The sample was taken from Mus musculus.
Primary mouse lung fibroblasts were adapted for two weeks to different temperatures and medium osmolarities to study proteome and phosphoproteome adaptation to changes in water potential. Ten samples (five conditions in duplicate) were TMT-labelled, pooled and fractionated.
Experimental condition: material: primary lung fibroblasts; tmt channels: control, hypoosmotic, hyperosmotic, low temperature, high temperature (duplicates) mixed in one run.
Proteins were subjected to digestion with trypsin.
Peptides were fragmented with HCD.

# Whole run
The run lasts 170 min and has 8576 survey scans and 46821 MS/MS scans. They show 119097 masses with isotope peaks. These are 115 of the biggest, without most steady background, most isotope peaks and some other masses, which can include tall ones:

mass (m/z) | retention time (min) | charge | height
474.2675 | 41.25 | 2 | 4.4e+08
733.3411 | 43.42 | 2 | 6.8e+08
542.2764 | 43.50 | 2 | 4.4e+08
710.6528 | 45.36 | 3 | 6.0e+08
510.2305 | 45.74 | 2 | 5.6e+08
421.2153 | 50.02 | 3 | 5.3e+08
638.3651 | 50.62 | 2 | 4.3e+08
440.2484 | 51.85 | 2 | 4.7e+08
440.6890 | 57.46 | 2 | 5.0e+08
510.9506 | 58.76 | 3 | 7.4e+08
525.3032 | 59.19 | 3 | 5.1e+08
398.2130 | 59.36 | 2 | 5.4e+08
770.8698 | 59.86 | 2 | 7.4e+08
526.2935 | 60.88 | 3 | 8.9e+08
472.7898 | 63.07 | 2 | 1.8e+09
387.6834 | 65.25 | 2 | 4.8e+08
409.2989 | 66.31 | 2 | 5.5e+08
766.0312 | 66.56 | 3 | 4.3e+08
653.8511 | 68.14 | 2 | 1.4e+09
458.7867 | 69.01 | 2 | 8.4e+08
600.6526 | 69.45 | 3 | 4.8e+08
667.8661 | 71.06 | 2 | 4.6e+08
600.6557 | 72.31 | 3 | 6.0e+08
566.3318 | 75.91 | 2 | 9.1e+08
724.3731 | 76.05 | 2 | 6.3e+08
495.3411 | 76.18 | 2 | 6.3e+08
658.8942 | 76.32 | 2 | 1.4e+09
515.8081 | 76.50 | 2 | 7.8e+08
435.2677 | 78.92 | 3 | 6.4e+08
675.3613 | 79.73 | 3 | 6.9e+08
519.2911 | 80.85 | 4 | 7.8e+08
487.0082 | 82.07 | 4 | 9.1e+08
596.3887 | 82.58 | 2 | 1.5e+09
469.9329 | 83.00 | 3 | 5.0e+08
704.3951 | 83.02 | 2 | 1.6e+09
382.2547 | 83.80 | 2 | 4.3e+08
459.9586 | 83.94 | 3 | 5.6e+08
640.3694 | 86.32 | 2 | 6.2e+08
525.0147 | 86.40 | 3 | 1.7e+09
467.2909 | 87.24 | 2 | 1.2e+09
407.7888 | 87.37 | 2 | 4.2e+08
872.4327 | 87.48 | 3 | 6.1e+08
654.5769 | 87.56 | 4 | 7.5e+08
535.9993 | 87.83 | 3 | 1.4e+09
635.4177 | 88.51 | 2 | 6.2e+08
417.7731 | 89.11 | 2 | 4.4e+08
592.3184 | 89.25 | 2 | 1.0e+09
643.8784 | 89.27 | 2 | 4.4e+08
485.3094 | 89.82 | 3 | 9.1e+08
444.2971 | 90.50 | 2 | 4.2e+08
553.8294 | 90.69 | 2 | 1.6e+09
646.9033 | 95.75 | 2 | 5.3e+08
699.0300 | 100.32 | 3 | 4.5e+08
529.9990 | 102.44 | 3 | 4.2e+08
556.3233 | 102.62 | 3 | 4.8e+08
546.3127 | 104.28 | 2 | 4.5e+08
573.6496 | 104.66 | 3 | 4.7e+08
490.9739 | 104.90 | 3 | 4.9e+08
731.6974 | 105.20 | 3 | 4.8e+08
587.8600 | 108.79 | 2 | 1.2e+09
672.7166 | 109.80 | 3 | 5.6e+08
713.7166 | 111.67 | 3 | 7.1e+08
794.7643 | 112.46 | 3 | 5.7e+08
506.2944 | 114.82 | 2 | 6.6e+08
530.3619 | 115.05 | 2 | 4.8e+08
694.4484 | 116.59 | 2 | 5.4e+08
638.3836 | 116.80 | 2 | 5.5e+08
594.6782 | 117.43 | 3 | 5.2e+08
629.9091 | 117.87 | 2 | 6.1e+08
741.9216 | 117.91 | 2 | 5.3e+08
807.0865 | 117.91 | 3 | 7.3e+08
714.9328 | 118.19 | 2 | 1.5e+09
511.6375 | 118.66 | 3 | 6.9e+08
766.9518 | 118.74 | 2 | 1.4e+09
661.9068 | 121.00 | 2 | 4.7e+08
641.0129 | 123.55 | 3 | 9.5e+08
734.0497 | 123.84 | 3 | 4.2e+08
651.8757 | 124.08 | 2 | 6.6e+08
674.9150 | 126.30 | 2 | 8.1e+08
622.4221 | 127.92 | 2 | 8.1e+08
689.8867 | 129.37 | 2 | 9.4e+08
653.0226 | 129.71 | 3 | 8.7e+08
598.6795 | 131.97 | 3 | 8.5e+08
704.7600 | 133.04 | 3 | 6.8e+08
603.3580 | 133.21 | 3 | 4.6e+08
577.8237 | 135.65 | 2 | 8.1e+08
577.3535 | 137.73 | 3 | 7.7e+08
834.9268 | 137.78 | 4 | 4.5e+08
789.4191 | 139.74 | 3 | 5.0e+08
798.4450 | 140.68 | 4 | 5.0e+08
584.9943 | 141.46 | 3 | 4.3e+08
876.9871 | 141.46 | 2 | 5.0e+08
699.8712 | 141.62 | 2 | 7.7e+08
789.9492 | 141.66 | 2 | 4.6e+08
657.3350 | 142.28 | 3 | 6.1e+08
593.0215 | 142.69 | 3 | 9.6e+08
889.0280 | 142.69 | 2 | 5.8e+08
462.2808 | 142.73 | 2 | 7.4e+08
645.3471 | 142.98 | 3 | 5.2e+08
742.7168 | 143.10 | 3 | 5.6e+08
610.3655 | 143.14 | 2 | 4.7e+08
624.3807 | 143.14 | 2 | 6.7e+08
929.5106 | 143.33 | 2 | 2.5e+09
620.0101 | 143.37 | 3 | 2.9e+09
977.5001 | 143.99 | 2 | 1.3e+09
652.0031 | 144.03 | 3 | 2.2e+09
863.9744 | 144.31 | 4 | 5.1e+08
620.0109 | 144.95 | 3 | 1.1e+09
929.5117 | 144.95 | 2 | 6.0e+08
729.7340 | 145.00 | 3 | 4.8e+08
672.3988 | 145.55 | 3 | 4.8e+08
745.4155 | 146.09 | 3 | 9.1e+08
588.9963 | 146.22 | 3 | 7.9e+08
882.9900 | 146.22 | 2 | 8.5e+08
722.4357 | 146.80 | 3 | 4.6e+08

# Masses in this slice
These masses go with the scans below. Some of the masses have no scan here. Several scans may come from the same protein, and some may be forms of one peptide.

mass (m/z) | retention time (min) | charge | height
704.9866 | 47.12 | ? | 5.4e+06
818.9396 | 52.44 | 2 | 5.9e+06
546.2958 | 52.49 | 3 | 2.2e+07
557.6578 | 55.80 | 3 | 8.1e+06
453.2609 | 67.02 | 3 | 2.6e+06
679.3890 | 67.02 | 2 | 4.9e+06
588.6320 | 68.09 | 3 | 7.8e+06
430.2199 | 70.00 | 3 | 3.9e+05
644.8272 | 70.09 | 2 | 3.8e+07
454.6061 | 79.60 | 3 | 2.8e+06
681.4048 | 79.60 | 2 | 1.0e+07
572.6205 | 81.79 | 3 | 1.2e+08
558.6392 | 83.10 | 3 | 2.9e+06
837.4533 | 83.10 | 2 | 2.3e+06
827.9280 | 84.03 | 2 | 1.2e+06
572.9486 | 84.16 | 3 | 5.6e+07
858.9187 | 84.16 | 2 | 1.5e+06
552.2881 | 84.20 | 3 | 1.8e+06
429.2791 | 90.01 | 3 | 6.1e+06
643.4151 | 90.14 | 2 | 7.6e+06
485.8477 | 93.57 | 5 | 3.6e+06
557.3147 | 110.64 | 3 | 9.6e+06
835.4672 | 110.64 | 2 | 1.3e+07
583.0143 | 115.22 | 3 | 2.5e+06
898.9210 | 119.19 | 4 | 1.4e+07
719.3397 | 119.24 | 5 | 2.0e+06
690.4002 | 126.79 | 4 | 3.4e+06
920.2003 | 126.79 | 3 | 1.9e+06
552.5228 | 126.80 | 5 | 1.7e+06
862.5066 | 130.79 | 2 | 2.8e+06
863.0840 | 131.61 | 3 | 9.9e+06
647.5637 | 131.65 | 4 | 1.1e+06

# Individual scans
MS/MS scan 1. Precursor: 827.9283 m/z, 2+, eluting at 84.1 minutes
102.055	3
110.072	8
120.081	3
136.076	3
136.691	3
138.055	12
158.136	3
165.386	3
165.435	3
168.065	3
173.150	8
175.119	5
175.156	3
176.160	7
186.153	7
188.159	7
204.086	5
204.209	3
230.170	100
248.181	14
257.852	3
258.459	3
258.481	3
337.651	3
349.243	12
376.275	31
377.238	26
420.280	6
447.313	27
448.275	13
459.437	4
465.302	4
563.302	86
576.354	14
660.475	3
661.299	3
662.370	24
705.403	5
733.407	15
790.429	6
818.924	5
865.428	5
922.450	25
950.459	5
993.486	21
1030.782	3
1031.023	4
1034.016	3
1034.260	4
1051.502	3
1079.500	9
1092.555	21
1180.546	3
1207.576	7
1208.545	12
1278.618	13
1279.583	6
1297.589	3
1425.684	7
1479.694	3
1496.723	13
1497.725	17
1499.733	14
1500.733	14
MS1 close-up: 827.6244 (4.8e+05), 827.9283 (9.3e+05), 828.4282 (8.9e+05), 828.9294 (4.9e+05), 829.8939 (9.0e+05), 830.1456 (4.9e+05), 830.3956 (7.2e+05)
Peak assignments:
376.275  y_1 +K[+229.1629]
447.313  y_2 +A
576.354  y_3 +E
705.403  y_4 +E
865.428  y_5 +C[+57.0215]
922.450  y_6 +G
993.486  y_7 +A
1092.555  y_8 +V
1207.576  y_9 +D
1278.618  y_10 +A
377.238  b_1 +[+229.1629]-F
448.275  b_2 +A
563.302  b_3 +D
662.370  b_4 +V
733.407  b_5 +A
790.429  b_6 +G
950.459  b_7 +C[+57.0215]
1079.500  b_8 +E
1208.545  b_9 +E
1279.583  b_10 +A
349.243  a_1
420.280  a_2
1051.502  a_8
1180.546  a_9
818.924  parent-H2O²⁺
102.055  Imm-E
120.081  Imm-F
230.170  intact tag
Match: [+229.1629]-FADVAGC[+57.0215]EEAK[+229.1629]
Match confidence: 99%
Protein: Mitochondrial inner membrane m-AAA protease component AFG3L1 (Afg3l1, Q920A7)

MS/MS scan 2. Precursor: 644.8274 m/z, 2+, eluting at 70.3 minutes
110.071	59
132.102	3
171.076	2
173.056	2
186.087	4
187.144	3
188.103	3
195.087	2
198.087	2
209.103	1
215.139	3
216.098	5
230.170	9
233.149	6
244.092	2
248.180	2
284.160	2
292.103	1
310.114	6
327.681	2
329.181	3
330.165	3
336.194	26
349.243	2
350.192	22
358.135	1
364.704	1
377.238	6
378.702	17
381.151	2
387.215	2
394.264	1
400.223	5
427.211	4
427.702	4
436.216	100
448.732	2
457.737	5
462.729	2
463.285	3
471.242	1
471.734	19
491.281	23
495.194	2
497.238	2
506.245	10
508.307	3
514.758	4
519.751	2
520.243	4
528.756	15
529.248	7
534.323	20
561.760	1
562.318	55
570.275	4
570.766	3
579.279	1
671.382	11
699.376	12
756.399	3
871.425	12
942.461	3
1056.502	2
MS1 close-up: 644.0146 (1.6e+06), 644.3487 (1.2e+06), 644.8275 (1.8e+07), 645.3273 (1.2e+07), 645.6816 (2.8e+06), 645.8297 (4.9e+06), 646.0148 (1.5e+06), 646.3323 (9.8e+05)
Peak assignments:
132.102  y_1 +I
233.149  y_2 +T
377.238  b_1 +[+229.1629]-F
491.281  b_2 +N
562.318  b_3 +A
699.376  b_4 +H
756.399  b_5 +G
378.702  b_5²⁺
871.425  b_6 +D
436.216  b_6²⁺
942.461  b_7 +A
471.734  b_7²⁺
1056.502  b_8 +N
528.756  b_8²⁺
579.279  b_9²⁺ +T
215.139  y_2-H2O
329.181  y_3-H2O
330.165  y_3-NH3
427.211  b_6-H2O²⁺
427.702  b_6-NH3²⁺
462.729  b_7-H2O²⁺
519.751  b_8-H2O²⁺
520.243  b_8-NH3²⁺
570.275  b_9-H2O²⁺
570.766  b_9-NH3²⁺
349.243  a_1
463.285  a_2
534.323  a_3
671.382  a_4
173.056  int(GD)
186.087  int(NA)
188.103  int(NT-CO)
195.087  int(HG)
198.087  int(NT-H2O)
209.103  int(AH)
216.098  int(NT)
244.092  int(GDA)
310.114  int(HGD)
358.135  int(GDAN)
381.151  int(AHGD)
110.071  Imm-H
230.170  intact tag
Match: [+229.1629]-FNAHGDANTI
Match confidence: 99%
Protein: Galectin-1 (Lgals1, P16045)

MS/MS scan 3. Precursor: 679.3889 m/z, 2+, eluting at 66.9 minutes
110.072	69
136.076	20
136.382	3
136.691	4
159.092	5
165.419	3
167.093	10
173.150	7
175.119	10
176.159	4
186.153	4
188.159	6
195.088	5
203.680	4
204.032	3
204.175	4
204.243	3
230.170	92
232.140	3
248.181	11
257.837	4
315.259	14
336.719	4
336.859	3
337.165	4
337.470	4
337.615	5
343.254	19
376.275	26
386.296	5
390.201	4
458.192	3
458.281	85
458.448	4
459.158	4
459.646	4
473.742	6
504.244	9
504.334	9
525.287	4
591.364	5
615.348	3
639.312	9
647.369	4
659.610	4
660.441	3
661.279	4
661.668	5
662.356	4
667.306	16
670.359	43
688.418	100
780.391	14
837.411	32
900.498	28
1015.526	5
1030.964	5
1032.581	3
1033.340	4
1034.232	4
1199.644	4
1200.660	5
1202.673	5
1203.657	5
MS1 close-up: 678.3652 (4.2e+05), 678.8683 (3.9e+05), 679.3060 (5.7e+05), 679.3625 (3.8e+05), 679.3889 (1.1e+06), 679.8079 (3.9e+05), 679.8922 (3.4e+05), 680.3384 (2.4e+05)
Peak assignments:
376.275  y_1 +K[+229.1629]
504.334  y_2 +Q
591.364  y_3 +S
688.418  y_4 +P
900.498  y_6 +PD
1015.526  y_7 +D
343.254  b_1 +[+229.1629]-L
458.281  b_2 +D
670.359  b_4 +PD
315.259  a_1
230.170  intact tag
Match: [+229.1629]-LDPDPSQK[+229.1629]
Match confidence: 99%
Protein: Treacle protein (Tcof1, O08784)

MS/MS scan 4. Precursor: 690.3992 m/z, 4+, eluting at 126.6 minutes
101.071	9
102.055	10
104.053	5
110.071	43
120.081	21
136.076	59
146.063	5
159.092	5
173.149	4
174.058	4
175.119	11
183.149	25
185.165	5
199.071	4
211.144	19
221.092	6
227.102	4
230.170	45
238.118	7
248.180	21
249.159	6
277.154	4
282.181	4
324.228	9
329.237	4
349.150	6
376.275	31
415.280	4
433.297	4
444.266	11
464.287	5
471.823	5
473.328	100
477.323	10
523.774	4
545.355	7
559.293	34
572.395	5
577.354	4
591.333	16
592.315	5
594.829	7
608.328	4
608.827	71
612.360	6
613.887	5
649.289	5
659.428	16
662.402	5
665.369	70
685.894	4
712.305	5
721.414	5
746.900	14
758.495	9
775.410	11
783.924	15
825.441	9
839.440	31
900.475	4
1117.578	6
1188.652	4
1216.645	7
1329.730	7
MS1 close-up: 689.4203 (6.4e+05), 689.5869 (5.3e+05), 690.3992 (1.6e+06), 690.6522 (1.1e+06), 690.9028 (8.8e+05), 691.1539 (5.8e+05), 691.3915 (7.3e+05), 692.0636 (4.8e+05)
Peak assignments:
376.275  y_1 +K[+229.1629]
473.328  y_2 +P
572.395  y_3 +V
659.428  y_4 +S
758.495  y_5 +V
523.774  b_9²⁺
1117.578  b_10 +A
559.293  b_10²⁺
1216.645  b_11 +V
608.827  b_11²⁺
1329.730  b_12 +L
665.369  b_12²⁺
746.900  b_13²⁺ +Y
775.410  b_14²⁺ +G
839.440  b_15²⁺ +Q
1188.652  a_11
685.894  parent-H2O⁴⁺
183.149  int(PL-CO)
211.144  int(PL)
221.092  int(YG)
249.159  int(LY-CO)
277.154  int(LY)
324.228  int(PLL)
349.150  int(YGQ)
101.071  Imm-Q
136.076  Imm-Y
230.170  intact tag
Match: [+229.1629]-SRPSSASSGAVLYGQPLLVSVPK[+229.1629]
Match confidence: 99%
Protein: Ubiquitin carboxyl-terminal hydrolase 4 (Usp4, P35123)

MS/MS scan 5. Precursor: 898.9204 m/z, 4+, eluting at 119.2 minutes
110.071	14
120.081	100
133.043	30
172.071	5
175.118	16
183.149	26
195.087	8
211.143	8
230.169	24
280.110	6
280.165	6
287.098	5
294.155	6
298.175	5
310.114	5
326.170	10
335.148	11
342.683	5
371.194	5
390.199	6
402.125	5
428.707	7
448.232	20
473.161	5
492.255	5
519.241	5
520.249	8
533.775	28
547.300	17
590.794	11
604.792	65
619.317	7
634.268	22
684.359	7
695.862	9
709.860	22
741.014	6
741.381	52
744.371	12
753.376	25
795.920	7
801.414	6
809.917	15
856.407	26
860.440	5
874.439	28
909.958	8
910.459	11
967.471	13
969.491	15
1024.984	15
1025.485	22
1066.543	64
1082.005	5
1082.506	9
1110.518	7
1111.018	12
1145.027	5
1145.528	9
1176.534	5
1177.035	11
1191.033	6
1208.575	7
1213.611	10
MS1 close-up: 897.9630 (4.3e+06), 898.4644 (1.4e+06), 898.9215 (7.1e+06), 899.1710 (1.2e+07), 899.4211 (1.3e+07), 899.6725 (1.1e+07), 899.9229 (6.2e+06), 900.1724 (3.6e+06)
Peak assignments:
175.118  y_1 +R
335.148  y_2 +C[+57.0215]
448.232  y_3 +L
547.300  y_4 +V
684.359  y_5 +H
342.683  y_5²⁺
741.381  y_6 +G
371.194  y_6²⁺
856.407  y_7 +D
428.707  y_7²⁺
969.491  y_8 +L
1066.543  y_9 +P
533.775  y_9²⁺
1213.611  y_10 +F
1025.485  y_25³⁺
390.199  b_1 +[+229.1629]-C[+57.0215]
519.241  b_2 +E
634.268  b_3 +D
1208.575  b_6 +C[+57.0215]GK[+229.1629]
604.792  b_6²⁺
709.860  b_8²⁺ +PL
753.376  b_9²⁺ +S
809.917  b_10²⁺ +I
874.439  b_11²⁺ +E
909.958  b_12²⁺ +A
967.471  b_13²⁺ +D
1024.984  b_14²⁺ +D
1082.005  b_15²⁺ +N
1110.518  b_16²⁺ +G
744.371  b_9-H2O²⁺
172.071  int(NG)
183.149  int(PL-CO)
195.087  int(GH)
211.143  int(PL)
280.165  int(PLS-H2O)
287.098  int(DNG)
294.155  int(GHV)
298.175  int(PLS)
310.114  int(DGH)
326.170  int(PLD)
402.125  int(DDNG)
520.249  int(PLDGH)
619.317  int(PLDGHV)
110.071  Imm-H
120.081  Imm-F
133.043  Imm-C(cam)
230.169  intact tag
910.459  b_12²⁺ M+1
1082.506  b_15²⁺ M+1
1111.018  b_16²⁺ M+1
Match: [+229.1629]-C[+57.0215]EDC[+57.0215]GK[+229.1629]PLSIEADDNGC[+57.0215]FPLDGHVLC[+57.0215]R
Match confidence: 99%
Protein: Zyxin (Zyx, Q62523)

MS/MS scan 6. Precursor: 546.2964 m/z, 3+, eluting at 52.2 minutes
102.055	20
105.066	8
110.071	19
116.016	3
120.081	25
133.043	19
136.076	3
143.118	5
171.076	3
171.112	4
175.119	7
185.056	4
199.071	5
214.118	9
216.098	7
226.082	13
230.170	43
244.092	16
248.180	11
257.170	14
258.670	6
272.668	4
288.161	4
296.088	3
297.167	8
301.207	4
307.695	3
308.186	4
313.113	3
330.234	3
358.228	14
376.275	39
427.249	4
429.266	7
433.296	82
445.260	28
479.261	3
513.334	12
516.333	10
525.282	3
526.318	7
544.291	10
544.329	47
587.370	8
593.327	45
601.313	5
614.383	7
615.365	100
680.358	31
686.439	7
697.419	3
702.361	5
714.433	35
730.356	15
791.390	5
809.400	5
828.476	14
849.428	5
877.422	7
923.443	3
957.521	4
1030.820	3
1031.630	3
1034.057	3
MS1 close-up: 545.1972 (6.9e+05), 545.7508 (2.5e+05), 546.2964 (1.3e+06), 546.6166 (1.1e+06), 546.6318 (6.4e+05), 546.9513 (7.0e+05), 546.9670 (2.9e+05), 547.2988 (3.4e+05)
Peak assignments:
376.275  y_1 +K[+229.1629]
433.296  y_2 +G
593.327  y_3 +C[+57.0215]
297.167  y_3²⁺
680.358  y_4 +S
809.400  y_5 +E
923.443  y_6 +N
358.228  b_1 +[+229.1629]-Q
445.260  b_2 +S
544.329  b_3 +V
615.365  b_4 +A
714.433  b_5 +V
828.476  b_6 +N
957.521  b_7 +E
791.390  y_5-H2O
427.249  b_2-H2O
526.318  b_3-H2O
330.234  a_1
516.333  a_3
587.370  a_4
686.439  a_5
143.118  int(VA-CO)
171.112  int(VA)
214.118  int(VN)
216.098  int(NE-CO)
226.082  int(NE-H2O)
244.092  int(NE)
102.055  Imm-E
133.043  Imm-C(cam)
230.170  intact tag
Match: [+229.1629]-QSVAVNESC[+57.0215]GK[+229.1629]
Match confidence: 99%
Protein: Zyxin (Zyx, Q62523)

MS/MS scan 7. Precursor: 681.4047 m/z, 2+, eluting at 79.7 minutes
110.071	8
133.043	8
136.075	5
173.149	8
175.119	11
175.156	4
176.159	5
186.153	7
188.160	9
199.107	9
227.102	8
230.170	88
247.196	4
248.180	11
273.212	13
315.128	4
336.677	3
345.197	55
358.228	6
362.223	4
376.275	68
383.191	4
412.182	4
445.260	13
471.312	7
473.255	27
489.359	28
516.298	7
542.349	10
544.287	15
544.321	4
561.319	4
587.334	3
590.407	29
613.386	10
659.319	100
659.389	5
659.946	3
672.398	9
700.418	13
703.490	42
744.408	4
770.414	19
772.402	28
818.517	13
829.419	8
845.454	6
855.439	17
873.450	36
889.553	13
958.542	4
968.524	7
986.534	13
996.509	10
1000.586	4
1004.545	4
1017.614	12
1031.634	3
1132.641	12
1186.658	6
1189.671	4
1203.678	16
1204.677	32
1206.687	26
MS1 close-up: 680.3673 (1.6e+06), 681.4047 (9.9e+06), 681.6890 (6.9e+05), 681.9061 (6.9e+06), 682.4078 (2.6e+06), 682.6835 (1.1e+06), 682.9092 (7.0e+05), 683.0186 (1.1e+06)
Peak assignments:
376.275  y_1 +K[+229.1629]
489.359  y_2 +I
590.407  y_3 +T
703.490  y_4 +L
818.517  y_5 +D
889.553  y_6 +A
1017.614  y_7 +Q
345.197  b_1 +[+229.1629]-D
473.255  b_2 +Q
544.287  b_3 +A
659.319  b_4 +D
772.402  b_5 +L
873.450  b_6 +T
986.534  b_7 +I
1000.586  y_7-NH3
855.439  b_6-H2O
968.524  b_7-H2O
445.260  a_2
516.298  a_3
744.408  a_5
845.454  a_6
958.542  a_7
672.398  parent-H2O²⁺
315.128  int(QAD)
230.170  intact tag
Match: [+229.1629]-DQADLTIK[+229.1629]
Match confidence: 99%
Protein: Galectin-1 (Lgals1, P16045)

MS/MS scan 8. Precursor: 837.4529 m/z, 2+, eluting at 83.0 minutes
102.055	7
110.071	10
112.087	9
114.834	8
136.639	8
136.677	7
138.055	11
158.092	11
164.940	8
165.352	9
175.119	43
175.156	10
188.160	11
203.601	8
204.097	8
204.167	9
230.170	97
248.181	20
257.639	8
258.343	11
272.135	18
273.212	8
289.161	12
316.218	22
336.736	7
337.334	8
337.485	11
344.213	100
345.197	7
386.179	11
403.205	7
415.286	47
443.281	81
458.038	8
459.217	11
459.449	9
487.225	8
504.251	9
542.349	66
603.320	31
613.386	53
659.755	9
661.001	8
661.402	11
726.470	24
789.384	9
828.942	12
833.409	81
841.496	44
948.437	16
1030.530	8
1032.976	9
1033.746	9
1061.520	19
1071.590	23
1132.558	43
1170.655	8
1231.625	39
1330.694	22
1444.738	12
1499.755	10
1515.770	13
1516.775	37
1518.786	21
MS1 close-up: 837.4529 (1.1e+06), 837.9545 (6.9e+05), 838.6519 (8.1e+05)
Peak assignments:
175.119  y_1 +R
289.161  y_2 +N
403.205  y_3 +N
504.251  y_4 +T
603.320  y_5 +V
833.409  y_7 +TE
948.437  y_8 +D
1061.520  y_9 +L
1132.558  y_10 +A
1231.625  y_11 +V
1330.694  y_12 +V
344.213  b_1 +[+229.1629]-N
443.281  b_2 +V
542.349  b_3 +V
613.386  b_4 +A
726.470  b_5 +L
841.496  b_6 +D
1071.590  b_8 +TE
1170.655  b_9 +V
158.092  y_1-NH3
272.135  y_2-NH3
386.179  y_3-NH3
487.225  y_4-NH3
316.218  a_1
415.286  a_2
828.942  parent-NH3²⁺
102.055  Imm-E
112.087  Imm-R-NH3
230.170  intact tag
Match: [+229.1629]-NVVALDTEVTNNR
Match confidence: 99%
Protein: Low-density lipoprotein receptor (Ldlr, P35951)

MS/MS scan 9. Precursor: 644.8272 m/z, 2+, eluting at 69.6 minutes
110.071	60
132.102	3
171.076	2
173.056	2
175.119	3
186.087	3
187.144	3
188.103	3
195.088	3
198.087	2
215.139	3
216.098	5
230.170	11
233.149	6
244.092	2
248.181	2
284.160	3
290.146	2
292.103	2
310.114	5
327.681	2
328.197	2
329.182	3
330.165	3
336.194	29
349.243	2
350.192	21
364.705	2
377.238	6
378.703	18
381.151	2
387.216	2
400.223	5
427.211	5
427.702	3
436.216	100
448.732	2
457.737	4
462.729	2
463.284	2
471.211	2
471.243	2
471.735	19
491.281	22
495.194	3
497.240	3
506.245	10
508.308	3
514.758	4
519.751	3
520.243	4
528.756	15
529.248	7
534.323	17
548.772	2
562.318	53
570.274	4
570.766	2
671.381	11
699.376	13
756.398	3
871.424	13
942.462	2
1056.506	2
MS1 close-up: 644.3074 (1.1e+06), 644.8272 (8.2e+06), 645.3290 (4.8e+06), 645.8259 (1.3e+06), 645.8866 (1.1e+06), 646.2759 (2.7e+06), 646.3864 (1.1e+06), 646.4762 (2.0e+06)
The same precursor as scan 2. The peaks in common include scan 2's b_6, b_6²⁺, b_7, b_7²⁺, b_8, b_8²⁺, y_1 and y_2.
Peak assignments:
132.102  y_1 +I
233.149  y_2 +T
377.238  b_1 +[+229.1629]-F
491.281  b_2 +N
562.318  b_3 +A
699.376  b_4 +H
756.398  b_5 +G
378.703  b_5²⁺
871.424  b_6 +D
436.216  b_6²⁺
942.462  b_7 +A
471.735  b_7²⁺
1056.506  b_8 +N
528.756  b_8²⁺
215.139  y_2-H2O
329.182  y_3-H2O
330.165  y_3-NH3
427.211  b_6-H2O²⁺
427.702  b_6-NH3²⁺
462.729  b_7-H2O²⁺
519.751  b_8-H2O²⁺
520.243  b_8-NH3²⁺
570.274  b_9-H2O²⁺
570.766  b_9-NH3²⁺
349.243  a_1
463.284  a_2
534.323  a_3
671.381  a_4
173.056  int(GD)
186.087  int(NA)
188.103  int(NT-CO)
195.088  int(HG)
198.087  int(NT-H2O)
216.098  int(NT)
244.092  int(GDA)
310.114  int(HGD)
381.151  int(AHGD)
110.071  Imm-H
230.170  intact tag
Match: [+229.1629]-FNAHGDANTI
Match confidence: 99%
Protein: Galectin-1 (Lgals1, P16045)

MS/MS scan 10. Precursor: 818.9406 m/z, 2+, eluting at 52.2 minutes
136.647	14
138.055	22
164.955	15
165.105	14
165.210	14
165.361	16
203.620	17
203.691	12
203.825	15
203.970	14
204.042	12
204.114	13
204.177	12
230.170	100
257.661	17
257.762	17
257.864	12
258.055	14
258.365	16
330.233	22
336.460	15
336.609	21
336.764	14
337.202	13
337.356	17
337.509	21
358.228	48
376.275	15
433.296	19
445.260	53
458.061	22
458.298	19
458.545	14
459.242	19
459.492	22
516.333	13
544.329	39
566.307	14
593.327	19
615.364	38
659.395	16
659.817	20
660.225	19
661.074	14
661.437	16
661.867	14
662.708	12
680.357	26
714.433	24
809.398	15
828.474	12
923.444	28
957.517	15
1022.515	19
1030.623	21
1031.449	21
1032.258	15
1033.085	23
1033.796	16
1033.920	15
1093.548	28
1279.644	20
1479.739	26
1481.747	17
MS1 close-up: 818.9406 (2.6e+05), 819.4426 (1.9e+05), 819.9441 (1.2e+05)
Same neutral mass as scan 6, at another charge and at about the same time. Recurring here: that scan's b_6, b_7, y_1, y_2, y_3, y_4, y_5 and y_6.
Peak assignments:
376.275  y_1 +K[+229.1629]
433.296  y_2 +G
593.327  y_3 +C[+57.0215]
680.357  y_4 +S
809.398  y_5 +E
923.444  y_6 +N
1022.515  y_7 +V
1093.548  y_8 +A
1279.644  y_10 +SV
358.228  b_1 +[+229.1629]-Q
445.260  b_2 +S
544.329  b_3 +V
615.364  b_4 +A
714.433  b_5 +V
828.474  b_6 +N
957.517  b_7 +E
330.233  a_1
516.333  a_3
230.170  intact tag
Match: [+229.1629]-QSVAVNESC[+57.0215]GK[+229.1629]
Match confidence: 99%
Protein: Zyxin (Zyx, Q62523)

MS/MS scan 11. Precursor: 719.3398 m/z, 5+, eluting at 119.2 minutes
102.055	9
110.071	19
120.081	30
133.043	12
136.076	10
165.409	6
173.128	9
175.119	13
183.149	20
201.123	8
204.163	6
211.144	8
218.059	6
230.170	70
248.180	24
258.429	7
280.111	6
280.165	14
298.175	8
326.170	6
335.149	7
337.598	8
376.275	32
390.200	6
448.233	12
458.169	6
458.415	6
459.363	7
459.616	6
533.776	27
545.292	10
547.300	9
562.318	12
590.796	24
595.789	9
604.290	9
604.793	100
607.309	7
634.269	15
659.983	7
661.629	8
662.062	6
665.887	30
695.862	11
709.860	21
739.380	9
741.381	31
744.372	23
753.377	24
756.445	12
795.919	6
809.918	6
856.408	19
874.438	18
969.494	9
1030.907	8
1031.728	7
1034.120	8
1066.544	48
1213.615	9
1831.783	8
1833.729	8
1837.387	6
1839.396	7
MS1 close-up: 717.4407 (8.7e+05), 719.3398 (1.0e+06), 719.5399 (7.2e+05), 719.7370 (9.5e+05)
The same neutral mass as scan 5, in a different charge state and at about the same time. The peaks in common include scan 5's y_3, y_4, y_6, y_7, y_8, y_9, y_9²⁺ and y_10.
Peak assignments:
175.119  y_1 +R
335.149  y_2 +C[+57.0215]
448.233  y_3 +L
547.300  y_4 +V
741.381  y_6 +GH
856.408  y_7 +D
969.494  y_8 +L
1066.544  y_9 +P
533.776  y_9²⁺
1213.615  y_10 +F
607.309  y_10²⁺
390.200  b_1 +[+229.1629]-C[+57.0215]
634.269  b_3 +ED
604.793  b_6²⁺ +C[+57.0215]GK[+229.1629]
709.860  b_8²⁺ +PL
753.377  b_9²⁺ +S
809.918  b_10²⁺ +I
874.438  b_11²⁺ +E
595.789  b_6-H2O²⁺
744.372  b_9-H2O²⁺
173.128  int(LS-CO)
183.149  int(PL-CO)
201.123  int(LS)
211.144  int(PL)
218.059  int(C[+57.0215]G)
280.165  int(PLS-H2O)
298.175  int(PLS)
326.170  int(PLD)
102.055  Imm-E
110.071  Imm-H
120.081  Imm-F
133.043  Imm-C(cam)
230.170  intact tag
Match: [+229.1629]-C[+57.0215]EDC[+57.0215]GK[+229.1629]PLSIEADDNGC[+57.0215]FPLDGHVLC[+57.0215]R
Match confidence: 99%
Protein: Zyxin (Zyx, Q62523)

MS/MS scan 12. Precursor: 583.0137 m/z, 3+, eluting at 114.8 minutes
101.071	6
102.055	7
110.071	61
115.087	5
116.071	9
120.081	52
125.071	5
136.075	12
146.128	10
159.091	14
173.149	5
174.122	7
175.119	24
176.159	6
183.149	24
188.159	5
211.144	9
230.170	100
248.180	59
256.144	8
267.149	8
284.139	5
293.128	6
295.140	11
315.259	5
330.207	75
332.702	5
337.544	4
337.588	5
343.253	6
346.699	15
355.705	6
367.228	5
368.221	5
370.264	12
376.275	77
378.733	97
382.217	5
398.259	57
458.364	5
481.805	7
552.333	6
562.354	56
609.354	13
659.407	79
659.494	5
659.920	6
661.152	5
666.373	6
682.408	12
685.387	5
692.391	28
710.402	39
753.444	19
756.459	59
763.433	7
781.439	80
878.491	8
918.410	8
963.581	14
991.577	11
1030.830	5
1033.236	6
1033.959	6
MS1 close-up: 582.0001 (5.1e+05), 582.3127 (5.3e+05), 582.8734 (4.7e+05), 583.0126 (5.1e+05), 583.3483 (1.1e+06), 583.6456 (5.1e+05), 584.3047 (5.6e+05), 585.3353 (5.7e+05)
Peak assignments:
376.275  y_1 +K[+229.1629]
562.354  y_2 +W
659.407  y_3 +P
330.207  y_3²⁺
756.459  y_4 +P
378.733  y_4²⁺
398.259  b_2 +[+229.1629]-PA
552.333  b_4 +PG
609.354  b_5 +G
710.402  b_6 +T
781.439  b_7 +A
878.491  b_8 +P
991.577  b_9 +L
692.391  b_6-H2O
763.433  b_7-H2O
370.264  a_2
682.408  a_6
753.444  a_7
963.581  a_9
183.149  int(PL-CO)
211.144  int(PL)
256.144  int(PW-CO)
284.139  int(PW)
159.091  Imm-W
230.170  intact tag
Match: [+229.1629]-PAPGGTAPLPPWK[+229.1629]
Match confidence: 99%
Protein: Zyxin (Zyx, Q62523)

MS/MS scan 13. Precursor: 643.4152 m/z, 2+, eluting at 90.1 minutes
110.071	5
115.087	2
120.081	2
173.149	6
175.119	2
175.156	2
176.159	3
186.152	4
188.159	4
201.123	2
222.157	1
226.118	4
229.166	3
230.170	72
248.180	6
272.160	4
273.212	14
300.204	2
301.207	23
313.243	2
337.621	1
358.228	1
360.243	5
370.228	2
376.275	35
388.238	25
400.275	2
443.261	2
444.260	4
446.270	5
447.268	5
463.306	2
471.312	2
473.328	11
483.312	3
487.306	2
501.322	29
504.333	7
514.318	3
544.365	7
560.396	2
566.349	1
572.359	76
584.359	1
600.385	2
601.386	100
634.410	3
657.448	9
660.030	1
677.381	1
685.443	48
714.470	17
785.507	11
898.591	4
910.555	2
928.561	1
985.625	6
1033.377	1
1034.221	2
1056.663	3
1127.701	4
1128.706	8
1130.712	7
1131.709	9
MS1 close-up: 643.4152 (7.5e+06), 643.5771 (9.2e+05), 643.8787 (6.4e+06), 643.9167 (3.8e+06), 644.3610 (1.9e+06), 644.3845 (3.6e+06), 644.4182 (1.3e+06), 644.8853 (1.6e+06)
Peak assignments:
376.275  y_1 +K[+229.1629]
504.333  y_2 +Q
601.386  y_3 +P
714.470  y_4 +L
785.507  y_5 +A
898.591  y_6 +L
985.625  y_7 +S
301.207  b_1 +[+229.1629]-A
388.238  b_2 +S
501.322  b_3 +L
572.359  b_4 +A
685.443  b_5 +L
910.555  b_7 +PQ
487.306  y_2-NH3
584.359  y_3-NH3
370.228  b_2-H2O
483.312  b_3-H2O
273.212  a_1
360.243  a_2
473.328  a_3
544.365  a_4
657.448  a_5
634.410  parent-H2O²⁺
201.123  int(SL)
226.118  int(PQ)
272.160  int(SLA)
230.170  intact tag
Match: [+229.1629]-ASLALPQK[+229.1629]
Match confidence: 99%
Protein: Treacle protein (Tcof1, O08784)

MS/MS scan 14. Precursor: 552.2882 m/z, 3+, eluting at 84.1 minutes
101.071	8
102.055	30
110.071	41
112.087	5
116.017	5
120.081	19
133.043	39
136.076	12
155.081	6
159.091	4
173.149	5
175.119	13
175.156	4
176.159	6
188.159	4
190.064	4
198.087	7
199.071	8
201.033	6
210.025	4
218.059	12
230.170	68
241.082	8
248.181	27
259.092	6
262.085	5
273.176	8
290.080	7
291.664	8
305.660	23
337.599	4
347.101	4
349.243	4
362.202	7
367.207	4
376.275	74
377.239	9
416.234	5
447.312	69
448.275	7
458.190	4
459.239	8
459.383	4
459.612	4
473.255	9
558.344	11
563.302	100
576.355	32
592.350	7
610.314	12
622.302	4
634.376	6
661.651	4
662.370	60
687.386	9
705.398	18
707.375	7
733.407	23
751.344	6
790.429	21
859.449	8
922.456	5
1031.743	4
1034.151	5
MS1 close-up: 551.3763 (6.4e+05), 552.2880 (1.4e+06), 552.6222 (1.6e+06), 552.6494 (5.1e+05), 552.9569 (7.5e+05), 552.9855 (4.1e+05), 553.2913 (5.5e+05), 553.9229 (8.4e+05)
The same neutral mass as scan 1, in a different charge state and at about the same time. Shared peaks include scan 1's b_4, b_5, b_6, y_1, y_2, y_3, y_4 and y_6.
Peak assignments:
376.275  y_1 +K[+229.1629]
447.312  y_2 +A
576.355  y_3 +E
705.398  y_4 +E
922.456  y_6 +GC[+57.0215]
377.239  b_1 +[+229.1629]-F
448.275  b_2 +A
563.302  b_3 +D
662.370  b_4 +V
733.407  b_5 +A
790.429  b_6 +G
558.344  y_3-H2O
687.386  y_4-H2O
349.243  a_1
634.376  a_4
190.064  int(GC[+57.0215]-CO)
218.059  int(GC[+57.0215])
241.082  int(EE-H2O)
259.092  int(EE)
262.085  int(C[+57.0215]E-CO)
290.080  int(C[+57.0215]E)
347.101  int(GC[+57.0215]E)
102.055  Imm-E
120.081  Imm-F
133.043  Imm-C(cam)
230.170  intact tag
Match: [+229.1629]-FADVAGC[+57.0215]EEAK[+229.1629]
Match confidence: 99%
Protein: Mitochondrial inner membrane m-AAA protease component AFG3L1 (Afg3l1, Q920A7)

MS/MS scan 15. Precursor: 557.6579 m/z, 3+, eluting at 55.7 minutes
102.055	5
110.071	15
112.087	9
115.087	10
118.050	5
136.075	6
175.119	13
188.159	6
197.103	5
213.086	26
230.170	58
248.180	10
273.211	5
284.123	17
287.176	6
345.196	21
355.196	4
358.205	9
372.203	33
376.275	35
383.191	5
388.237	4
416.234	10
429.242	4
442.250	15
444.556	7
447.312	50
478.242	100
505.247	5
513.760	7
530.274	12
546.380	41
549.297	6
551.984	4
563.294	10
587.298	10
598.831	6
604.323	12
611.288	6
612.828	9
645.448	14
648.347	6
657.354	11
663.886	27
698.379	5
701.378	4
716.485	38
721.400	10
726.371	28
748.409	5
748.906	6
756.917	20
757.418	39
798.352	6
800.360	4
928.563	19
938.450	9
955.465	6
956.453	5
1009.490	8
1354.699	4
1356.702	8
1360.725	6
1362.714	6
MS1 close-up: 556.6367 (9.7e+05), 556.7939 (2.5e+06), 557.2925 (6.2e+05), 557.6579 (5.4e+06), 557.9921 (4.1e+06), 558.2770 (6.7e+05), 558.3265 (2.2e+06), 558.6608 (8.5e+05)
Peak assignments:
376.275  y_1 +K[+229.1629]
447.312  y_2 +A
546.380  y_3 +V
645.448  y_4 +V
716.485  y_5 +A
928.563  y_7 +PD
663.886  y_11²⁺
345.196  b_1 +[+229.1629]-D
416.234  b_2 +A
530.274  b_3 +N
587.298  b_4 +G
372.203  b_5²⁺ +R
478.242  b_7²⁺ +PD
513.760  b_8²⁺ +A
563.294  b_9²⁺ +V
612.828  b_10²⁺ +V
648.347  b_11²⁺ +A
726.371  b_5-NH3
938.450  b_7-NH3
1009.490  b_8-NH3
505.247  b_8-NH3²⁺
388.237  a_2
551.984  parent-NH3³⁺
213.086  int(PD)
284.123  int(PDA)
383.191  int(PDAV)
112.087  Imm-R-NH3
230.170  intact tag
Match: [+229.1629]-DANGRPDAVVAK[+229.1629]
Match confidence: 99%
Protein: Ubiquitin carboxyl-terminal hydrolase 4 (Usp4, P35123)

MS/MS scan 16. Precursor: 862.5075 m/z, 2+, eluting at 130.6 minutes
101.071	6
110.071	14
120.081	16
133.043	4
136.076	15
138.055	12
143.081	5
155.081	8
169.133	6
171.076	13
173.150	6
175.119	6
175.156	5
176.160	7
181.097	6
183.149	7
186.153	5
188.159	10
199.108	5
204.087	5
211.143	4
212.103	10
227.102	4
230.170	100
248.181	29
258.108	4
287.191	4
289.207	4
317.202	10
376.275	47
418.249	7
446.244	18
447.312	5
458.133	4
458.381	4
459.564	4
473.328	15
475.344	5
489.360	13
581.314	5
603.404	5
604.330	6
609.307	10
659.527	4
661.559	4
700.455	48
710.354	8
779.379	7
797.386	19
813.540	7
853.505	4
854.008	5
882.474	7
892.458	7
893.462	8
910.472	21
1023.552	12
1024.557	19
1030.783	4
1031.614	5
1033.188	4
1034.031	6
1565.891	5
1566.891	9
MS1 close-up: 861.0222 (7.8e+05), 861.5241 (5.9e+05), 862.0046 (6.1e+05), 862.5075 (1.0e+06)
Peak assignments:
376.275  y_1 +K[+229.1629]
489.360  y_2 +L
603.404  y_3 +N
700.455  y_4 +P
813.540  y_5 +L
317.202  b_1 +[+229.1629]-S
446.244  b_2 +E
609.307  b_3 +Y
710.354  b_4 +T
797.386  b_5 +S
910.472  b_6 +L
1023.552  b_7 +L
779.379  b_5-H2O
892.458  b_6-H2O
289.207  a_1
418.249  a_2
581.314  a_3
882.474  a_6
136.076  Imm-Y
230.170  intact tag
893.462  b_6-H2O M+1
1024.557  b_7 M+1
Match: [+229.1629]-SEYTSLLPNLK[+229.1629] at M+1
Match confidence: 99%
Protein: Low-density lipoprotein receptor (Ldlr, P35951)

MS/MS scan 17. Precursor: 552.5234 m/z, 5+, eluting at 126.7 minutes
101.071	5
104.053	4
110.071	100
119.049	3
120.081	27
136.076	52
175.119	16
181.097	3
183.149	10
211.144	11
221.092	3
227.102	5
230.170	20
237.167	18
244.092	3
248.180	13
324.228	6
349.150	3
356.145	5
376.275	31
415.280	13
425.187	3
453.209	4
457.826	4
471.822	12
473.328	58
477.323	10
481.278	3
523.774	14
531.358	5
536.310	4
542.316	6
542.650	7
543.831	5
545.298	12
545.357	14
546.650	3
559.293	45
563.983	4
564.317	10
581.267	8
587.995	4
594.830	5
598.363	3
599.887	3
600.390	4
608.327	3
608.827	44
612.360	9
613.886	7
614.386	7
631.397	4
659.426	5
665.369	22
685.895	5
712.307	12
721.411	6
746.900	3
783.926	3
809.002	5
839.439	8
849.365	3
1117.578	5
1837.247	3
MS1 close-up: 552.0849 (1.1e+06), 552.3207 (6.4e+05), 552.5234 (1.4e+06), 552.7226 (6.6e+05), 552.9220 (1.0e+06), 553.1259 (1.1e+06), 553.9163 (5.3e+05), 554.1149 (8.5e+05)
The same neutral mass as scan 4, at another charge and at about the same time. Shared peaks include scan 4's b_10²⁺, b_11²⁺, b_12²⁺, b_13²⁺, b_15²⁺, y_1, y_2 and y_4.
Peak assignments:
376.275  y_1 +K[+229.1629]
473.328  y_2 +P
237.167  y_2²⁺
659.426  y_4 +SV
523.774  b_9²⁺
1117.578  b_10 +A
559.293  b_10²⁺
608.827  b_11²⁺ +V
665.369  b_12²⁺ +L
746.900  b_13²⁺ +Y
839.439  b_15²⁺ +GQ
183.149  int(PL-CO)
211.144  int(PL)
221.092  int(YG)
324.228  int(PLL)
349.150  int(YGQ)
101.071  Imm-Q
136.076  Imm-Y
230.170  intact tag
Match: [+229.1629]-SRPSSASSGAVLYGQPLLVSVPK[+229.1629]
Match confidence: 90%
Protein: Ubiquitin carboxyl-terminal hydrolase 4 (Usp4, P35123)
Probably mixed in: [+229.1629]-K[+229.1629]IELFHYQDGAFHMQYDR [z=5] - y_1 175.119, y_3 453.209, y_4 581.267, y_5 712.307, y_6 849.365

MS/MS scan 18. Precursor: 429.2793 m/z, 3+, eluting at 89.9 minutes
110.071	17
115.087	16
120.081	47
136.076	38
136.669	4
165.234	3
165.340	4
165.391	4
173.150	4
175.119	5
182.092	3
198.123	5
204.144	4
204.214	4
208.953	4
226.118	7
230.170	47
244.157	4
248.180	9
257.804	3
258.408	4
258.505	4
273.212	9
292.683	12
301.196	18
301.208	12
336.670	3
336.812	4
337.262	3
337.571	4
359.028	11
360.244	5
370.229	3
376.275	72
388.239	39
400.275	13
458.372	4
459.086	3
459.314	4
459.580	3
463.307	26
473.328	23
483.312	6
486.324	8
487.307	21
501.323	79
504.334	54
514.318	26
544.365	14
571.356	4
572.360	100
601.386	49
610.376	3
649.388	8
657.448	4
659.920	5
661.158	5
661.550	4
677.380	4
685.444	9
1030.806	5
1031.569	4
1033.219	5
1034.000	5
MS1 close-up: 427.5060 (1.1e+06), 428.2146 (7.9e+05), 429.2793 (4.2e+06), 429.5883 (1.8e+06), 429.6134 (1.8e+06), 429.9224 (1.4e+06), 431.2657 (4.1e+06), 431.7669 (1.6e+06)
The same neutral mass as scan 13, at another charge and at about the same time. Recurring here: that scan's b_1, b_2, b_3, b_4, b_5, y_1, y_2 and y_3.
Peak assignments:
376.275  y_1 +K[+229.1629]
504.334  y_2 +Q
601.386  y_3 +P
301.196  y_3²⁺
301.208  b_1 +[+229.1629]-A
388.239  b_2 +S
501.323  b_3 +L
572.360  b_4 +A
685.444  b_5 +L
486.324  y_2-H2O
487.307  y_2-NH3
244.157  y_2-NH3²⁺
292.683  y_3-NH3²⁺
370.229  b_2-H2O
483.312  b_3-H2O
273.212  a_1
360.244  a_2
473.328  a_3
544.365  a_4
657.448  a_5
198.123  int(PQ-CO)
226.118  int(PQ)
230.170  intact tag
Match: [+229.1629]-ASLALPQK[+229.1629]
Match confidence: 99%
Protein: Treacle protein (Tcof1, O08784)

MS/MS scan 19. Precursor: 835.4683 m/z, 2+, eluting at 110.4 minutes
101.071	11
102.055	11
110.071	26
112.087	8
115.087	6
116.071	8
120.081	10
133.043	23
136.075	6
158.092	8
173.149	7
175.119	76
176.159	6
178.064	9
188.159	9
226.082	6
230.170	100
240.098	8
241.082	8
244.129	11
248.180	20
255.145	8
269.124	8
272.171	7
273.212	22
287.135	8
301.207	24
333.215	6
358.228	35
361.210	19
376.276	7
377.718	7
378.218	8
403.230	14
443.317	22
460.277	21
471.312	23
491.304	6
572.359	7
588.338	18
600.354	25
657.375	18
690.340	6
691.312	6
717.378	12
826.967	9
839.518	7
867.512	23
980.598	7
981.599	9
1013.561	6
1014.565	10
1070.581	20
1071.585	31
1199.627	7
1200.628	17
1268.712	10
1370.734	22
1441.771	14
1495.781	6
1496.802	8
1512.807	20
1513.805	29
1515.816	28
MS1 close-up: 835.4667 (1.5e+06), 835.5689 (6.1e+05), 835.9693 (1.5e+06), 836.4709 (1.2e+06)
Peak assignments:
175.119  y_1 +R
403.230  y_3 +VE
690.340  y_6 +ASE
1013.561  y_9 +PLL
1070.581  y_10 +G
1199.627  y_11 +E
301.207  b_1 +[+229.1629]-A
358.228  b_2 +G
471.312  b_3 +I
600.354  b_4 +E
657.375  b_5 +G
867.512  b_7 +PL
980.598  b_8 +L
158.092  y_1-NH3
287.135  y_2-NH3
273.212  a_1
443.317  a_3
572.359  a_4
839.518  a_7
102.055  Imm-E
112.087  Imm-R-NH3
230.170  intact tag
Match: [+229.1629]-AGIEGPLLASEVER
Match confidence: 99%
Protein: Protein SON (Son, Q9QX47)

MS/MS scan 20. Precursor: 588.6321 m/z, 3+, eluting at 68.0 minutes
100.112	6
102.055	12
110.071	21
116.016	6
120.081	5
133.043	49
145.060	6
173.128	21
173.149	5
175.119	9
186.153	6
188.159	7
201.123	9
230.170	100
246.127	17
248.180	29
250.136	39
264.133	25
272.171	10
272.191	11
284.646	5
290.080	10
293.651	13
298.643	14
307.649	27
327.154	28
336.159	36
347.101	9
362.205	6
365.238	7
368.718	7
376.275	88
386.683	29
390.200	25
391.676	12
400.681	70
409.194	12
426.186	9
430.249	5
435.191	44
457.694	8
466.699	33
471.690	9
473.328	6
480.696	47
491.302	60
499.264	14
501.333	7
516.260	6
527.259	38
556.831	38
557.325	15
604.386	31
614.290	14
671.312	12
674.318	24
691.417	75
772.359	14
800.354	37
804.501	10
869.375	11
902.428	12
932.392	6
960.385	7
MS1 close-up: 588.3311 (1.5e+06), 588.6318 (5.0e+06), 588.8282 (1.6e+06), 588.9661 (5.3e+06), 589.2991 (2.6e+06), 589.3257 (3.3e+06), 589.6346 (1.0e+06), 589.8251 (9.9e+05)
Peak assignments:
376.275  y_1 +K[+229.1629]
491.302  y_2 +D
604.386  y_3 +L
691.417  y_4 +S
804.501  y_5 +I
390.200  b_1 +[+229.1629]-C[+57.0215]
527.259  b_2 +H
264.133  b_2²⁺
614.290  b_3 +S
307.649  b_3²⁺
671.312  b_4 +G
336.159  b_4²⁺
800.354  b_5 +E
400.681  b_5²⁺
960.385  b_6 +C[+57.0215]
480.696  b_6²⁺
298.643  b_3-H2O²⁺
327.154  b_4-H2O²⁺
391.676  b_5-H2O²⁺
471.690  b_6-H2O²⁺
362.205  a_1
499.264  a_2
772.359  a_5
932.392  a_6
145.060  int(SG)
173.128  int(IS-CO)
201.123  int(IS)
290.080  int(EC[+57.0215])
347.101  int(GEC[+57.0215])
102.055  Imm-E
110.071  Imm-H
133.043  Imm-C(cam)
230.170  intact tag
Match: [+229.1629]-C[+57.0215]HSGEC[+57.0215]ISLDK[+229.1629]
Match confidence: 99%
Protein: Low-density lipoprotein receptor (Ldlr, P35951)

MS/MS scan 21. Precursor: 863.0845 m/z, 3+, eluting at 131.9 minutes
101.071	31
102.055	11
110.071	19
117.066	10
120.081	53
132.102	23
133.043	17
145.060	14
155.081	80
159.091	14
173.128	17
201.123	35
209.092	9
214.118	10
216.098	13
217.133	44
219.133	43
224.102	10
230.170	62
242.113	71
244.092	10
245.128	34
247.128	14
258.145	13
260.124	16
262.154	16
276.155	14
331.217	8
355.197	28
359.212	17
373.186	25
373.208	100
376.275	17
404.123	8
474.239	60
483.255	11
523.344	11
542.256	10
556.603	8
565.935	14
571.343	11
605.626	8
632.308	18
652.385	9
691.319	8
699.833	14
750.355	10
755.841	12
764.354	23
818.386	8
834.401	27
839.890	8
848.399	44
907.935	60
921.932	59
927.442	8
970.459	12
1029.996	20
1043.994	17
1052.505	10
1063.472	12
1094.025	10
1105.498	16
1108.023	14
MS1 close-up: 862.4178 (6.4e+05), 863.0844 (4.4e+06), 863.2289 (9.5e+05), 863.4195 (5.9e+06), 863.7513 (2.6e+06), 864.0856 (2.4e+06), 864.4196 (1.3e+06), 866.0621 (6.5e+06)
Peak assignments:
132.102  y_1 +I
219.133  y_2 +S
276.155  y_3 +G
373.208  y_4 +P
359.212  b_1 +[+229.1629]-E
474.239  b_2 +D
632.308  b_4 +GT
818.386  b_5 +W
1105.498  b_8 +GTE
699.833  b_10²⁺ +HR
764.354  b_11²⁺ +E
848.399  b_13²⁺ +PA
921.932  b_14²⁺ +F
970.459  b_15²⁺ +P
1043.994  b_16²⁺ +F
1108.023  b_17²⁺ +Q
201.123  y_2-H2O
258.145  y_3-H2O
355.197  y_4-H2O
483.255  y_5-H2O
691.319  b_10-NH3²⁺
755.841  b_11-NH3²⁺
839.890  b_13-NH3²⁺
331.217  a_1
117.066  int(GS-CO)
145.060  int(GS)
155.081  int(PG)
217.133  int(FP-CO)
224.102  int(PGS-H2O)
242.113  int(PGS)
245.128  int(FP)
373.186  int(PFQ)
101.071  Imm-Q
102.055  Imm-E
110.071  Imm-H
120.081  Imm-F
159.091  Imm-W
230.170  intact tag
Match: [+229.1629]-EDGTWGTEHREPAFPFQPGSI
Match confidence: 99%
Protein: Galectin-1 (Lgals1, P16045)

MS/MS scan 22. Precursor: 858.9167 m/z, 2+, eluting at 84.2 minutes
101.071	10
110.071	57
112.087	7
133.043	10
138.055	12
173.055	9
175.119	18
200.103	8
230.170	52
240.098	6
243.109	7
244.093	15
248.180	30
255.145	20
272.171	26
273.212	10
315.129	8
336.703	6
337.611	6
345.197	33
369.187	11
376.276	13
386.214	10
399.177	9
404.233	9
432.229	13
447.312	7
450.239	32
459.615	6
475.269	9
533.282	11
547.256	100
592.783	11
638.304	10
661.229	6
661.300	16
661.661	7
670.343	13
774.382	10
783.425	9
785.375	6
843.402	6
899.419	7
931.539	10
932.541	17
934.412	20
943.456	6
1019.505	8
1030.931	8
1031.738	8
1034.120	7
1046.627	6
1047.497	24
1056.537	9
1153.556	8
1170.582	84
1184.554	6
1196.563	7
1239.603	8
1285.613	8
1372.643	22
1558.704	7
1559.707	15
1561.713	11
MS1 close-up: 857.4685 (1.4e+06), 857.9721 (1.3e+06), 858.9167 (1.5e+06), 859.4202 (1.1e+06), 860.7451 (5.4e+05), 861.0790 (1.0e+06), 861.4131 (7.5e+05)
Peak assignments:
175.119  y_1 +R
272.171  y_2 +P
386.214  y_3 +N
533.282  y_4 +F
670.343  y_5 +H
783.425  y_6 +L
943.456  y_7 +C[+57.0215]
1056.537  y_8 +L
1170.582  y_9 +N
1285.613  y_10 +N[+0.9840]
1372.643  y_11 +S
345.197  b_1 +[+229.1629]-D
432.229  b_2 +S
547.256  b_3 +N[+0.9840]
661.300  b_4 +N
774.382  b_5 +L
934.412  b_6 +C[+57.0215]
1047.497  b_7 +L
1184.554  b_8 +H
592.783  b_8²⁺
255.145  y_2-NH3
369.187  y_3-NH3
1153.556  y_9-NH3
404.233  a_2
1019.505  a_7
399.177  int(HFN)
110.071  Imm-H
112.087  Imm-R-NH3
133.043  Imm-C(cam)
230.170  intact tag
Match: [+229.1629]-DSN[+0.9840]NLC[+57.0215]LHFNPR
Match confidence: 99%
Protein: Galectin-1 (Lgals1, P16045)

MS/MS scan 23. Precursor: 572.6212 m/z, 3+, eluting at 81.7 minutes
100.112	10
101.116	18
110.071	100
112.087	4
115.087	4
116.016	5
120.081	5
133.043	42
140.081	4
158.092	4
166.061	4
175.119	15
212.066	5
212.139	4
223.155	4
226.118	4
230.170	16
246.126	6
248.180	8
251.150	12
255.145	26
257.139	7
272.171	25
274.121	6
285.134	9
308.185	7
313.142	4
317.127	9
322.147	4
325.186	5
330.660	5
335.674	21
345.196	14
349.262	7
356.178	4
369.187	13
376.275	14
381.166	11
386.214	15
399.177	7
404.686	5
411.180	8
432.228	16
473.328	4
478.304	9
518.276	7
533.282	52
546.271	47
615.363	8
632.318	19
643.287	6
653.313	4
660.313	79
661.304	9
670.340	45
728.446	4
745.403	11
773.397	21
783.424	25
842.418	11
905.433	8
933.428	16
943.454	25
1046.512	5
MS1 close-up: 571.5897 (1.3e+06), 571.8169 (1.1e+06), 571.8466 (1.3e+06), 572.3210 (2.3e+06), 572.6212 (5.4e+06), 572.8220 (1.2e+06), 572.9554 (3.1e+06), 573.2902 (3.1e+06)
Relative to scan 22, this peptide measures about 0.98 Da lighter. The peaks in common include that scan's b_2, y_1, y_2, y_3, y_4, y_5, y_6 and y_7. Shifted by that mass: scan 22's b_3 to 546.271, b_4 to 660.313, b_5 to 773.397, b_6 to 933.428, b_7 to 1046.512.
Peak assignments:
175.119  y_1 +R
272.171  y_2 +P
386.214  y_3 +N
533.282  y_4 +F
670.340  y_5 +H
335.674  y_5²⁺
783.424  y_6 +L
943.454  y_7 +C[+57.0215]
345.196  b_1 +[+229.1629]-D
432.228  b_2 +S
546.271  b_3 +N
660.313  b_4 +N
773.397  b_5 +L
933.428  b_6 +C[+57.0215]
1046.512  b_7 +L
158.092  y_1-NH3
255.145  y_2-NH3
369.187  y_3-NH3
653.313  y_5-NH3
643.287  b_4-NH3
518.276  a_3
632.318  a_4
745.403  a_5
905.433  a_6
223.155  int(LH-CO)
246.126  int(LC[+57.0215]-CO)
251.150  int(LH)
257.139  int(HF-CO)
274.121  int(LC[+57.0215])
285.134  int(HF)
399.177  int(HFN)
411.180  int(C[+57.0215]LH)
110.071  Imm-H
112.087  Imm-R-NH3
120.081  Imm-F
133.043  Imm-C(cam)
230.170  intact tag
Match: [+229.1629]-DSNNLC[+57.0215]LHFNPR
Match confidence: 99%
Protein: Galectin-1 (Lgals1, P16045)

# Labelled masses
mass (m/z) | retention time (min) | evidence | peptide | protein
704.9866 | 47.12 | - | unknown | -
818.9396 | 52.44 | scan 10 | [+229.1629]-QSVAVNESC[+57.0215]GK[+229.1629] | Zyx
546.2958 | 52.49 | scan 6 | [+229.1629]-QSVAVNESC[+57.0215]GK[+229.1629] | Zyx
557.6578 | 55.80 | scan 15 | [+229.1629]-DANGRPDAVVAK[+229.1629] | Usp4
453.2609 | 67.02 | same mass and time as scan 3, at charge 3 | [+229.1629]-LDPDPSQK[+229.1629] | Tcof1
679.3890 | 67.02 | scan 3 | [+229.1629]-LDPDPSQK[+229.1629] | Tcof1
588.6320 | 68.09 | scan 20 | [+229.1629]-C[+57.0215]HSGEC[+57.0215]ISLDK[+229.1629] | Ldlr
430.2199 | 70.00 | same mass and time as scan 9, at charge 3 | [+229.1629]-FNAHGDANTI | Lgals1
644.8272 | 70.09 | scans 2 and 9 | [+229.1629]-FNAHGDANTI | Lgals1
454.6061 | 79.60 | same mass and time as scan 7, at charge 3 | [+229.1629]-DQADLTIK[+229.1629] | Lgals1
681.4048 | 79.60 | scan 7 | [+229.1629]-DQADLTIK[+229.1629] | Lgals1
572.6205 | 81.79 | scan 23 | [+229.1629]-DSNNLC[+57.0215]LHFNPR | Lgals1
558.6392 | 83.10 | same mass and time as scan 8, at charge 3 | [+229.1629]-NVVALDTEVTNNR | Ldlr
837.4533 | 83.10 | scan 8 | [+229.1629]-NVVALDTEVTNNR | Ldlr
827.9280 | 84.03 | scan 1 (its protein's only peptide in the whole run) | [+229.1629]-FADVAGC[+57.0215]EEAK[+229.1629] | Afg3l1 (rests on one peptide)
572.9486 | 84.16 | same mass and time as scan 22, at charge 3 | [+229.1629]-DSN[+0.9840]NLC[+57.0215]LHFNPR | Lgals1
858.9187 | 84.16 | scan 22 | [+229.1629]-DSN[+0.9840]NLC[+57.0215]LHFNPR | Lgals1
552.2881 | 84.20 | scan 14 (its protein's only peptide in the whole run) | [+229.1629]-FADVAGC[+57.0215]EEAK[+229.1629] | Afg3l1 (rests on one peptide)
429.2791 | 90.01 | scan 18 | [+229.1629]-ASLALPQK[+229.1629] | Tcof1
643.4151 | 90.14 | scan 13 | [+229.1629]-ASLALPQK[+229.1629] | Tcof1
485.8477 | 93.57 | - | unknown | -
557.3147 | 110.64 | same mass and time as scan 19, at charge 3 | [+229.1629]-AGIEGPLLASEVER | Son
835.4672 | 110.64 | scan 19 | [+229.1629]-AGIEGPLLASEVER | Son
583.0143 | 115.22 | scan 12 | [+229.1629]-PAPGGTAPLPPWK[+229.1629] | Zyx
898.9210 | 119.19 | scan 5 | [+229.1629]-C[+57.0215]EDC[+57.0215]GK[+229.1629]PLSIEADDNGC[+57.0215]FPLDGHVLC[+57.0215]R | Zyx
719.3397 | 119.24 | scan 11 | [+229.1629]-C[+57.0215]EDC[+57.0215]GK[+229.1629]PLSIEADDNGC[+57.0215]FPLDGHVLC[+57.0215]R | Zyx
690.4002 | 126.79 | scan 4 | [+229.1629]-SRPSSASSGAVLYGQPLLVSVPK[+229.1629] | Usp4
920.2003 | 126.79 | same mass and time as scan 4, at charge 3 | [+229.1629]-SRPSSASSGAVLYGQPLLVSVPK[+229.1629] | Usp4
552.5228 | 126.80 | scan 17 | [+229.1629]-SRPSSASSGAVLYGQPLLVSVPK[+229.1629] | Usp4
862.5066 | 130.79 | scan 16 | [+229.1629]-SEYTSLLPNLK[+229.1629] at M+1 | Ldlr
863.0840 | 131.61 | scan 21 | [+229.1629]-EDGTWGTEHREPAFPFQPGSI | Lgals1
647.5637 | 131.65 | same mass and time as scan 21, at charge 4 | [+229.1629]-EDGTWGTEHREPAFPFQPGSI | Lgals1

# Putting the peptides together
- Scans 2, 7, 9, 21, 22 and 23: 4 peptides of Galectin-1 (Lgals1, P16045). These scans cover residues 38-59, 65-85 and 93-100 of its 135 residues.
- Scans 3, 13 and 18: 2 peptides of Treacle protein (Tcof1, O08784). These scans cover residues 505-512 and 1016-1023 of its 1320 residues.
- Scans 4, 15 and 17: 2 peptides of Ubiquitin carboxyl-terminal hydrolase 4 (Usp4, P35123). These scans cover residues 422-433 and 589-611 of its 962 residues.
- Scans 5, 6, 10, 11 and 12: 3 peptides of Zyxin (Zyx, Q62523). These scans cover residues 190-202, 368-378 and 529-555 of its 564 residues.
- Scans 8, 16 and 20: 3 peptides of Low-density lipoprotein receptor (Ldlr, P35951). These scans cover residues 285-295 and 418-441 of its 862 residues.